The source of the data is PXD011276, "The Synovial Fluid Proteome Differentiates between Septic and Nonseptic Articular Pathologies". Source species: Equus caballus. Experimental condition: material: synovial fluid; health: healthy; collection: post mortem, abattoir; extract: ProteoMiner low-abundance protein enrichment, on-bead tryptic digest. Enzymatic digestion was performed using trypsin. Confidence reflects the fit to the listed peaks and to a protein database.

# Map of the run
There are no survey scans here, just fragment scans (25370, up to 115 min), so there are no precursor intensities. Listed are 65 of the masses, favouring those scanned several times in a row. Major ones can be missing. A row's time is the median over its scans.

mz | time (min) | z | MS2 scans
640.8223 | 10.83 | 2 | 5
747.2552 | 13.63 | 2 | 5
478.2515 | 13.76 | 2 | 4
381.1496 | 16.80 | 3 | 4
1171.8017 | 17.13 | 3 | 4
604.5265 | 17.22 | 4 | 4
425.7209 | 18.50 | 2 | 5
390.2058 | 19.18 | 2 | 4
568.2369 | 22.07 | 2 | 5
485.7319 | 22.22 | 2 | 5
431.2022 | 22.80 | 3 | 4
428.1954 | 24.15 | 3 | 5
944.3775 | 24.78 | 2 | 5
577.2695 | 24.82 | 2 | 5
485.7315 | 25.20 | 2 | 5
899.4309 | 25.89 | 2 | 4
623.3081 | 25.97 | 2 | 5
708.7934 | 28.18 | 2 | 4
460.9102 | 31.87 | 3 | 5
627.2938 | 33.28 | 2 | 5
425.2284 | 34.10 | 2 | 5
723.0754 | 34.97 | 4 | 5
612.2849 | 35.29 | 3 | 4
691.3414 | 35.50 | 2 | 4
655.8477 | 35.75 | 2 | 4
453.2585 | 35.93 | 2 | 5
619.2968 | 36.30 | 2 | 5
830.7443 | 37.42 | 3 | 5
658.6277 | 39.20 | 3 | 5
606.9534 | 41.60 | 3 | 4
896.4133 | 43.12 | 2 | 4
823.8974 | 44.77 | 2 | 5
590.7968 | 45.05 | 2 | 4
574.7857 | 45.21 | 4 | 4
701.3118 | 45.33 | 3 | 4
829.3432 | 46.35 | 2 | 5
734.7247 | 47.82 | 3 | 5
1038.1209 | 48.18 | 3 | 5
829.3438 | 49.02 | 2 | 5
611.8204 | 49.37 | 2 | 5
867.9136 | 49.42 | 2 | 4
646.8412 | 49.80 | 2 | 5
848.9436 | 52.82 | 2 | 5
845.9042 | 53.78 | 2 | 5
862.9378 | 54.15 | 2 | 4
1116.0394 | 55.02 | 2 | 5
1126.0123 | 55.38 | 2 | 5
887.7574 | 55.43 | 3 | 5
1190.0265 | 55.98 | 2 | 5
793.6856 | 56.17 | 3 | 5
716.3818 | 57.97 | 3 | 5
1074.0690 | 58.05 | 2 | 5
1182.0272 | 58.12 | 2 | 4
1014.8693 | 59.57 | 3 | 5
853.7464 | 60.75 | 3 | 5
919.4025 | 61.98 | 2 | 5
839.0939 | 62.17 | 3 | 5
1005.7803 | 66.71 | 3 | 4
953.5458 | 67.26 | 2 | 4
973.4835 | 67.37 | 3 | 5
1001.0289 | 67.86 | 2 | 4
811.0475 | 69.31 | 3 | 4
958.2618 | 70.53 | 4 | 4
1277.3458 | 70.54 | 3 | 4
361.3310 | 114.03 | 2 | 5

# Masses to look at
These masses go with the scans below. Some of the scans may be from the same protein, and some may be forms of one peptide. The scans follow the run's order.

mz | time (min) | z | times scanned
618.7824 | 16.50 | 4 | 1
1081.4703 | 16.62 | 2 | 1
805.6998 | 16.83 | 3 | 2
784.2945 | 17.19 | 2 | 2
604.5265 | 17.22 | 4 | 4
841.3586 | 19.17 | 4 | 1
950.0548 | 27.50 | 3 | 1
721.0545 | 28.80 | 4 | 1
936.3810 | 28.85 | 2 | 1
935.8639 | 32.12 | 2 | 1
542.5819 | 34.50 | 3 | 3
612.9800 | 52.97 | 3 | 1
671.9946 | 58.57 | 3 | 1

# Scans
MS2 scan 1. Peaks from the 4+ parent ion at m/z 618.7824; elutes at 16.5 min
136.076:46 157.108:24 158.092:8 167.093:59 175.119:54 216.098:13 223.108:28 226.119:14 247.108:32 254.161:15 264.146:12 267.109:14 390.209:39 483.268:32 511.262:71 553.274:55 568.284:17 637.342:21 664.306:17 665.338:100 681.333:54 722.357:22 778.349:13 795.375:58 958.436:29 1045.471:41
Top hit: [Carbamidomethyl]-RPGAEPGHEGSTGHSYNQYSQR (prob. 35%); else RPGAEPGHEGSTGH[Carbamidomethyl]SYNQYSQR (prob. 15%); else RPGAEPGH[Carbamidomethyl]EGSTGHSYNQYSQR (prob. 15%); else other (prob. 35%)
From: Fibronectin (FN1, Q28377), if the peptide is right
Peak annotations (best match): b6 = 665.338, y6 = 795.375, y4 = 553.274, y1 = 175.119, y5 = 681.333, imm(Y) = 136.076, y3 = 390.209, y7 = 958.436, y1-H2O = 157.108, b7 = 722.357, a6 = 637.342, b5 = 568.284, y5-NH3 = 664.306, internal-HE = 267.109, internal-PGA = 226.119, internal-SQ = 216.098, y6-NH3 = 778.349, y1-NH3 = 158.092

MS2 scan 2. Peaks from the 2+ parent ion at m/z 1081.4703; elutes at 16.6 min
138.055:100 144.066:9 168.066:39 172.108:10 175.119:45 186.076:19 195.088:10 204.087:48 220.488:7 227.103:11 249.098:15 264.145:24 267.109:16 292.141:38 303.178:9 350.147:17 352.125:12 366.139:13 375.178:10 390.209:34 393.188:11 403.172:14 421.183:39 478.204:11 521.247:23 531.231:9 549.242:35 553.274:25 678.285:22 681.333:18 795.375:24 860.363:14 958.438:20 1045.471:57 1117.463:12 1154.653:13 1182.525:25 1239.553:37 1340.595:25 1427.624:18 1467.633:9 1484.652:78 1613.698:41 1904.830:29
Top hit: GAEPGHEGSTGHSYNQYSQR (prob. 99%)
From: Fibronectin (FN1, Q28377)
Peak annotations: y13 = 1484.652, y8 = 1045.471, y1 = 175.119, y14 = 1613.698, internal-EPGH = 421.183, internal-PGH = 292.141, y10 = 1239.553, b6 = 549.242, y3 = 390.209, y17 = 1904.830, y9 = 1182.525, y4 = 553.274, y11 = 1340.595, y6 = 795.375, a6 = 521.247, b7 = 678.285, y7 = 958.438, y12 = 1427.624, y5 = 681.333, internal-HE = 267.109, internal-HE-H2O = 249.098, b12 = 1117.463, internal-EP = 227.103, internal-PGHEG = 478.204, internal-GH = 195.088, y2 = 303.178, y13-NH3 = 1467.633, b6-H2O = 531.231

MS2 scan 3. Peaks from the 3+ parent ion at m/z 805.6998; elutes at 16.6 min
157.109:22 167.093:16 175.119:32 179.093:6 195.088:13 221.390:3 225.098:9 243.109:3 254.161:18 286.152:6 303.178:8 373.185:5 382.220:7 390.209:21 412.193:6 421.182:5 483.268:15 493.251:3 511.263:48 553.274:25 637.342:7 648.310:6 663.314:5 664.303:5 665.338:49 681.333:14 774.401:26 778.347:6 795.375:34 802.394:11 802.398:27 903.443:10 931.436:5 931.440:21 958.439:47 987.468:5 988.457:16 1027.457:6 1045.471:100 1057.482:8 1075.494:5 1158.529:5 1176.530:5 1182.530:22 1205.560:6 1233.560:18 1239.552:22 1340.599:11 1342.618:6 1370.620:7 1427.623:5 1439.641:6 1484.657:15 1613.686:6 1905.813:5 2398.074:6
Compared with scan 2, the neutral mass is about 253.15 Da heavier. Shared peaks include that scan's y7, y8, y9, y10, y11, y12, y13 and y14. Moved by the same mass: that scan's b6 to 802.394 (b8 here), b7 to 931.436 (b9 here), b12 to 1370.620 (b14 here).
Top hit: RPGAEPGHEGSTGHSYNQYSQR (prob. 99%)
From: Fibronectin (FN1, Q28377)
Peak annotations: y8 = 1045.471, b7 = 665.338, b5 = 511.263, y7 = 958.439, y6 = 795.375, y1 = 175.119, a8 = 774.401, y4 = 553.274, y10 = 1239.552, y9 = 1182.530, y1-H2O = 157.109, y3 = 390.209, b13 = 1233.560, b2 = 254.161, internal-GH-CO = 167.093, b10 = 988.457, a5 = 483.268, y13 = 1484.657, y5 = 681.333, internal-GH = 195.088, y11 = 1340.599, b8 = 802.394, a9 = 903.443, internal-HS = 225.098, b11-H2O = 1057.482, y2 = 303.178, a7 = 637.342, b4 = 382.220, b14 = 1370.620, y8-H2O = 1027.457, y6-NH3 = 778.347, y14 = 1613.686, y2-NH3 = 286.152, b15-H2O = 1439.641, a13 = 1205.560, b7-NH3 = 648.310, a14 = 1342.618, internal-EPGH = 421.182, b9 = 931.436, y12 = 1427.623, b12-H2O = 1158.529, y5-NH3 = 664.303, b12 = 1176.530, b11 = 1075.494, y3-NH3 = 373.185, b5-H2O = 493.251, internal-NQ = 243.109

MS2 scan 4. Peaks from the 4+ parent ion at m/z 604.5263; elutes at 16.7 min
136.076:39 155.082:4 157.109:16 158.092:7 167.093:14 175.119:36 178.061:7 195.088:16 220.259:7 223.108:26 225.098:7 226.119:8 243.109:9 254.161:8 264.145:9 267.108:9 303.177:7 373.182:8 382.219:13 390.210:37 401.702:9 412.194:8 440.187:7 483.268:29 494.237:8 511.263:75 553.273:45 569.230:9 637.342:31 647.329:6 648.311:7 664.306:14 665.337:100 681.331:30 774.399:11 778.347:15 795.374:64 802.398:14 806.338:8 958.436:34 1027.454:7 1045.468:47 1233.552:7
Same neutral mass as scan 3, at another charge and at about the same time. The peaks in common include that scan's y1, y2, y3, y4, y5, y6, y7 and y8.
Top hit: RPGAEPGHEGSTGHSYNQYSQR (prob. 99%)
From: Fibronectin (FN1, Q28377)
Peak annotations: b7 = 665.337, b5 = 511.263, y6 = 795.374, y8 = 1045.468, y4 = 553.273, imm(Y) = 136.076, y3 = 390.210, y1 = 175.119, y7 = 958.436, a7 = 637.342, y5 = 681.331, a5 = 483.268, y1-H2O = 157.109, internal-GH = 195.088, y6-NH3 = 778.347, internal-GH-CO = 167.093, y5-NH3 = 664.306, b8 = 802.398, b4 = 382.219, a8 = 774.399, b8^2 = 401.702, internal-NQ = 243.109, internal-HE = 267.108, b2 = 254.161, internal-PGA = 226.119, b5-NH3 = 494.237, y3-NH3 = 373.182, b7-NH3 = 648.311, b13 = 1233.552, y2 = 303.177, y8-H2O = 1027.454, y1-NH3 = 158.092, internal-HS = 225.098, b7-H2O = 647.329, internal-PG = 155.082

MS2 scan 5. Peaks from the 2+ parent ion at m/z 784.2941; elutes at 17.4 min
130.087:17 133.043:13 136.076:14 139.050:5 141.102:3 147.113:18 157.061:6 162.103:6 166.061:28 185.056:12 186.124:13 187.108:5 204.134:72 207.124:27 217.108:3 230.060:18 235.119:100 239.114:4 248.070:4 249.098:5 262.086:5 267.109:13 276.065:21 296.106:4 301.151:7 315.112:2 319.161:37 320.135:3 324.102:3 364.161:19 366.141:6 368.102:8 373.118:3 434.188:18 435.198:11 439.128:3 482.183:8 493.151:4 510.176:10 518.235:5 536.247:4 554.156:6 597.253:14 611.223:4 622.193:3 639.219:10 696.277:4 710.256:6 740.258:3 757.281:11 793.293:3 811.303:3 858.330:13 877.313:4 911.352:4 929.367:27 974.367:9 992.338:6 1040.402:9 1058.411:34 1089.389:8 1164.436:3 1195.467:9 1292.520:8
Top hit: C[Carbamidomethyl]DPHEATC[Carbamidomethyl]YDDGK (prob. 99%)
From: Fibronectin (FN1, Q28377)
Peak annotations: internal-PH = 235.119, y2 = 204.134, y3 = 319.161, y9 = 1058.411, y8 = 929.367, internal-PH-CO = 207.124, b2 = 276.065, internal-PHE = 364.161, y4 = 434.188, y1 = 147.113, y1-NH3 = 130.087, y5 = 597.253, imm(Y) = 136.076, y2-H2O = 186.124, y7 = 858.330, internal-HE = 267.109, a1 = 133.043, y6 = 757.281, internal-PHEA = 435.198, b4 = 510.176, b5 = 639.219, y10 = 1195.467, y9-H2O = 1040.402, y11 = 1292.520, a4 = 482.183, y3-H2O = 301.151, internal-C[Carbamidomethyl]YDD = 554.156, b6 = 710.256, internal-HE-H2O = 249.098, y2-NH3 = 187.108, internal-TC[Carbamidomethyl] = 262.086, a5 = 611.223, internal-PHEAT = 536.247, a2 = 248.070, y8-H2O = 911.352, internal-PHEATC[Carbamidomethyl] = 696.277, internal-HE-CO = 239.114, internal-C[Carbamidomethyl]Y-CO = 296.106, b3 = 373.118, internal-C[Carbamidomethyl]Y = 324.102, internal-C[Carbamidomethyl]YD = 439.128, y6-NH3 = 740.258, b7-H2O = 793.293, b7 = 811.303

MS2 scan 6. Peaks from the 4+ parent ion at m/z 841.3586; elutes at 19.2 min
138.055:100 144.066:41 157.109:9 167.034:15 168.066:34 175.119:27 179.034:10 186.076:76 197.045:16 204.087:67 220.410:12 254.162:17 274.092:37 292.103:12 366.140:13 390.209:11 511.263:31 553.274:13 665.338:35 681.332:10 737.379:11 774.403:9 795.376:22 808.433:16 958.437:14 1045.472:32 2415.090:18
Top hit: RPGAEPGHEGSTGHSYNQYSQR and O-linked sugar of composition HexNAc1Hex1NeuAc2 (+947.323 Da), position not fixed by the fragments (prob. 90%)
From: Fibronectin (FN1, Q28377)
Peak annotations: ox HexNAc fragment = 138.055, ox HexNAc-H2O = 186.076, ox HexNAc = 204.087, ox HexNAc fragment = 144.066, ox NeuAc-H2O = 274.092, b7 = 665.338, ox HexNAc-2H2O = 168.066, y8 = 1045.472, b5 = 511.263, y1 = 175.119, y6 = 795.376, Y0 = 2415.090, b2 = 254.162, y7 = 958.437, y4 = 553.274, ox HexHexNAc = 366.140, ox NeuAc = 292.103, y3 = 390.209, y5 = 681.332, y1-H2O = 157.109

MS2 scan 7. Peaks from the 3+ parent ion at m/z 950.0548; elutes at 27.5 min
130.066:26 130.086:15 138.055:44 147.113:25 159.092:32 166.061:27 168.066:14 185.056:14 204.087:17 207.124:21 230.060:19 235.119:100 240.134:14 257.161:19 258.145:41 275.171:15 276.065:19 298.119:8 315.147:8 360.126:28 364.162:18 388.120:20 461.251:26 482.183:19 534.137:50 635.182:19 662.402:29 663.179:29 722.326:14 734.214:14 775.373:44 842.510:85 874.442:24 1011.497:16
Top hit: C[Carbamidomethyl]DPHEATC[Carbamidomethyl]YDDGKTYHVGEQWQK, carrying an aluminium ion in place of three protons (+23.958 Da) at an undetermined site (prob. 40%); else other (prob. 60%)
From: Fibronectin (FN1, Q28377), if the peptide is right
Peak annotations: b4 = 534.137, y6 = 775.373, y2-NH3 = 258.145, imm(W) = 159.092, b5 = 663.179, y3 = 461.251, y1 = 147.113, y7 = 874.442, a5 = 635.182, y2-H2O = 257.161, internal-PHE = 364.162, y8 = 1011.497, y2 = 275.171, y1-NH3 = 130.086, b6 = 734.214

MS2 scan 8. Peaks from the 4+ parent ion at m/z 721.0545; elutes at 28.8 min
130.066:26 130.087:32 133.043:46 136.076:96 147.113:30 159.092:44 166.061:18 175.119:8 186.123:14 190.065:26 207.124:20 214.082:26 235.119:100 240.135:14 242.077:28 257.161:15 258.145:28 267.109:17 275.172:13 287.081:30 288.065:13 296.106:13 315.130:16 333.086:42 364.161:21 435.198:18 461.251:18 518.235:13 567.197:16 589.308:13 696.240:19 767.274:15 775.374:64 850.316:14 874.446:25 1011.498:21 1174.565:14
Top hit: [Carbamidomethyl]-C[Carbamidomethyl]DPHEATC[Carbamidomethyl]YDDGKTYHVGEQWQK (prob. 75%); else other (prob. 25%)
From: Fibronectin (FN1, Q28377), if the peptide is right
Peak annotations: internal-PH = 235.119, imm(Y) = 136.076, y6 = 775.374, imm(C(cam)) = 133.043, imm(W) = 159.092, b2 = 333.086, y1-NH3 = 130.087, y1 = 147.113, y2-NH3 = 258.145, a1 = 190.065, y7 = 874.446, y8 = 1011.498, internal-PHE = 364.161, internal-PH-CO = 207.124, b5 = 696.240, y3 = 461.251, internal-PHEA = 435.198, internal-HE = 267.109, b4 = 567.197, internal-GEQ = 315.130, b6 = 767.274, y2-H2O = 257.161, internal-GK = 186.123, y9 = 1174.565, b7-H2O = 850.316, y2 = 275.172, y4 = 589.308

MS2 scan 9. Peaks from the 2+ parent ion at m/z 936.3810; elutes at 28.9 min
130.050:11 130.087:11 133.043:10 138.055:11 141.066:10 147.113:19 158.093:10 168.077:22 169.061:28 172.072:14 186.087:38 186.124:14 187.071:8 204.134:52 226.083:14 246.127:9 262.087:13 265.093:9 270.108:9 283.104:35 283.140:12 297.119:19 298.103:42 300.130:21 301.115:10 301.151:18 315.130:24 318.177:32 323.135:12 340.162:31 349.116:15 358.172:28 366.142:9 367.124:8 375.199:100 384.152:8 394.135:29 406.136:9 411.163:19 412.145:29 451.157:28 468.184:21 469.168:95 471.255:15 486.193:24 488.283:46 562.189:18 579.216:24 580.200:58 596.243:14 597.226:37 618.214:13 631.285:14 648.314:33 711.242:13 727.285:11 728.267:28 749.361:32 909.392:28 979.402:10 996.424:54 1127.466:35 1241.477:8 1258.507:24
Top hit: QGENGQMMSC[Carbamidomethyl]TC[Carbamidomethyl]LGNGK (prob. 99%)
From: Fibronectin (FN1, Q28377)
Peak annotations: y4 = 375.199, b5-NH3 = 469.168, y9 = 996.424, y2 = 204.134, y5 = 488.283, b3-NH3 = 298.103, b2 = 186.087, b6-NH3 = 597.226, y10 = 1127.466, internal-GEN-H2O = 283.104, y6 = 648.314, y3 = 318.177, y7 = 749.361, b4-NH3 = 412.145, y4-NH3 = 358.172, b2-NH3 = 169.061, b7-NH3 = 728.267, y8 = 909.392, b3 = 315.130, y11 = 1258.507, b5 = 486.193, b2-H2O = 168.077, b5-H2O = 468.184, internal-NGQ = 300.130, b4-H2O = 411.163, y1 = 147.113, b3-H2O = 297.119, y3-NH3 = 301.151, y5-NH3 = 471.255, internal-SC[Carbamidomethyl]T = 349.116, y6-NH3 = 631.285, internal-NG = 172.072, b6-H2O = 596.243, y2-H2O = 186.124, internal-C[Carbamidomethyl]T = 262.087, b7-H2O = 727.285, y1-NH3 = 130.087, a2 = 158.093, imm(C(cam)) = 133.043, internal-GEN = 301.115, y9-NH3 = 979.402, internal-GE = 187.071, y11-NH3 = 1241.477

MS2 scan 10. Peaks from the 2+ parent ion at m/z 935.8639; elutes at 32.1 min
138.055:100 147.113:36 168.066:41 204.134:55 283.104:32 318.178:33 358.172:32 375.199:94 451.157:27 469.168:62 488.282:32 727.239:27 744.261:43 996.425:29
Against scan 9, the neutral mass is about 1.03 Da lighter. The peaks in common include that scan's y1, y2, y3, y4, y5 and y9.
Top hit: [Gln->pyro-Glu]-QGENGQM[Oxidation]MSC[Carbamidomethyl]TC[Carbamidomethyl]LGNGK (prob. 80%); else [Gln->pyro-Glu]-QGENGQMM[Oxidation]SC[Carbamidomethyl]TC[Carbamidomethyl]LGNGK (prob. 20%)
From: Fibronectin (FN1, Q28377)
Peak annotations (best match): y4 = 375.199, b5 = 469.168, y2 = 204.134, b7 = 744.261, y1 = 147.113, y3 = 318.178, y4-NH3 = 358.172, y5 = 488.282, y9 = 996.425, b5-H2O = 451.157, b7-NH3 = 727.239

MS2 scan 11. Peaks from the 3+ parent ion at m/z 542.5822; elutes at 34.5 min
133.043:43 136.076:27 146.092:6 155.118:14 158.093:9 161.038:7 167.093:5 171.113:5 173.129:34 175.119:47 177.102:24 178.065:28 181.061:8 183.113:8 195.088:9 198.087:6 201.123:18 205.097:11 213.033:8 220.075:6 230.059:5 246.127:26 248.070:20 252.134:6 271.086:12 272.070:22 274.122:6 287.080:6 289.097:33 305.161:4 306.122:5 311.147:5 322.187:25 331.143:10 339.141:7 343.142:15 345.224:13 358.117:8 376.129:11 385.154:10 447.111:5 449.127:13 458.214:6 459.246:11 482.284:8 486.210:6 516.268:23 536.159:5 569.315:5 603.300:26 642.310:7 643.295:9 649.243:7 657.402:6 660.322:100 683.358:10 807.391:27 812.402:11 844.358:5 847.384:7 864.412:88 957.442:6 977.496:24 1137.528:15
Top hit: LSC[Carbamidomethyl]QC[Carbamidomethyl]LGFGSGHFR (prob. 99%)
From: Fibronectin (FN1, Q28377)
Peak annotations: y6 = 660.322, y8 = 864.412, y1 = 175.119, imm(C(cam)) = 133.043, a2 = 173.129, internal-C[Carbamidomethyl]Q = 289.097, y7 = 807.391, internal-C[Carbamidomethyl]L-CO = 246.127, y5 = 603.300, y2 = 322.187, internal-GF-CO = 177.102, y9 = 977.496, y4 = 516.268, internal-SC[Carbamidomethyl] = 248.070, b2 = 201.123, b3-H2O = 343.142, y10 = 1137.528, internal-C[Carbamidomethyl]QC[Carbamidomethyl] = 449.127, internal-SC[Carbamidomethyl]Q = 376.129, y3 = 459.246, internal-GF = 205.097, internal-C[Carbamidomethyl]LG = 331.143, internal-GH = 195.088, y1-NH3 = 158.093, y6-NH3 = 643.295, internal-SC[Carbamidomethyl]Q-H2O = 358.117, b2-H2O = 183.113, b5 = 649.243, internal-GSGH = 339.141, y6-H2O = 642.310, y8-NH3 = 847.384, internal-SC[Carbamidomethyl]-CO = 220.075, internal-C[Carbamidomethyl]L = 274.122, internal-LG = 171.113, internal-SC[Carbamidomethyl]-H2O = 230.059, internal-SC[Carbamidomethyl]QC[Carbamidomethyl] = 536.159, internal-GH-CO = 167.093, y2-NH3 = 305.161

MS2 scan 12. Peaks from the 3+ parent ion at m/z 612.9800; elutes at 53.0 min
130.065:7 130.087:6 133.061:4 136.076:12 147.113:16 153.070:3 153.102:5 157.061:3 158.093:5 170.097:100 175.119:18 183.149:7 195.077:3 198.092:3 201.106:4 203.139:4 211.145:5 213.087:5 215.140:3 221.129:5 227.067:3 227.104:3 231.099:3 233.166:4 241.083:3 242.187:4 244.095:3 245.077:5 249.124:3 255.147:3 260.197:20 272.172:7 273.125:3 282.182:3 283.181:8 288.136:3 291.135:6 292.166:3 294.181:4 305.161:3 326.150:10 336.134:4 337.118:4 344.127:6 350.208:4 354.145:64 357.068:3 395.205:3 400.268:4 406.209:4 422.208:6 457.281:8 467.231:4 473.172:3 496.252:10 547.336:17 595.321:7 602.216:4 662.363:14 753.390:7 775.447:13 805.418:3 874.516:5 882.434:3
Top hit: LPMDEETFVIDFKPR (prob. 99%)
From: Precursor peptide (Q28390)
Peak annotations: y1 = 175.119, y4 = 547.336, y5 = 662.363, y6 = 775.447, y2 = 272.172, a2 = 183.149, y1-NH3 = 158.093, y7 = 874.516, b2 = 211.145, y3 = 400.268, y2-NH3 = 255.147

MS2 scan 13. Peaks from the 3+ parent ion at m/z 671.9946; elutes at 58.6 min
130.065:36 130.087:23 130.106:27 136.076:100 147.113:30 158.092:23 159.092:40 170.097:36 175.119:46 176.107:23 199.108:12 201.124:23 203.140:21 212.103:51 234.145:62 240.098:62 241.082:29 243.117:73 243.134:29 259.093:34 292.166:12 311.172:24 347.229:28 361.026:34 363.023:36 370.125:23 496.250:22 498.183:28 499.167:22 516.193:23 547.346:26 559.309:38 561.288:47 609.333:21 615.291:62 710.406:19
Top hit: QEEEVLEQGDFYSLLSK (prob. 90%)
From: Precursor peptide (Q28390)
Peak annotations: imm(Y) = 136.076, y2 = 234.145, b2-H2O = 240.098, y1 = 147.113, b2-NH3 = 241.082, b4-H2O = 498.183, y3 = 347.229, y5 = 547.346, b3-NH3 = 370.125, b4 = 516.193, y1-NH3 = 130.087, b4-NH3 = 499.167, y6 = 710.406

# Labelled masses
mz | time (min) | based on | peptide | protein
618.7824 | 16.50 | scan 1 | [Carbamidomethyl]-RPGAEPGHEGSTGHSYNQYSQR (only a guess) | FN1, if the peptide is right
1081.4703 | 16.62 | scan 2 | GAEPGHEGSTGHSYNQYSQR | FN1
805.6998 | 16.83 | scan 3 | RPGAEPGHEGSTGHSYNQYSQR | FN1
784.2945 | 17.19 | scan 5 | C[Carbamidomethyl]DPHEATC[Carbamidomethyl]YDDGK | FN1
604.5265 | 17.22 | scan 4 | RPGAEPGHEGSTGHSYNQYSQR | FN1
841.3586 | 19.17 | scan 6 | RPGAEPGHEGSTGHSYNQYSQR plus O-linked sugar of composition HexNAc1Hex1NeuAc2 (+947.323 Da), site not determined | FN1
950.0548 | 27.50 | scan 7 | C[Carbamidomethyl]DPHEATC[Carbamidomethyl]YDDGKTYHVGEQWQK plus an aluminium ion in place of three protons (+23.958 Da), site not determined (only a guess) | FN1, if the peptide is right
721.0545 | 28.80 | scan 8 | [Carbamidomethyl]-C[Carbamidomethyl]DPHEATC[Carbamidomethyl]YDDGKTYHVGEQWQK (uncertain) | FN1, if the peptide is right
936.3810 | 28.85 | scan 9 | QGENGQMMSC[Carbamidomethyl]TC[Carbamidomethyl]LGNGK | FN1
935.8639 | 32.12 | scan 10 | [Gln->pyro-Glu]-QGENGQM[Oxidation]MSC[Carbamidomethyl]TC[Carbamidomethyl]LGNGK (site uncertain) | FN1
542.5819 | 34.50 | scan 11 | LSC[Carbamidomethyl]QC[Carbamidomethyl]LGFGSGHFR | FN1
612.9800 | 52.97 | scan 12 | LPMDEETFVIDFKPR | Precursor peptide (Q28390)
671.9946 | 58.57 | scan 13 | QEEEVLEQGDFYSLLSK | Precursor peptide (Q28390)

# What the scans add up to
- Scans 2, 3, 4, 5, 6, 9, 10 and 11: 5 peptides of Fibronectin (FN1, Q28377). These scans cover residues 2322-2335, 2358-2374, 2379-2391 and 2426-2447 of its 2477 residues. Scans 1, 7 and 8 may belong here too.
- Scans 12 and 13: 2 peptides of Precursor peptide (Q28390). These scans cover residues 81-95 and 378-394 of its 1020 residues.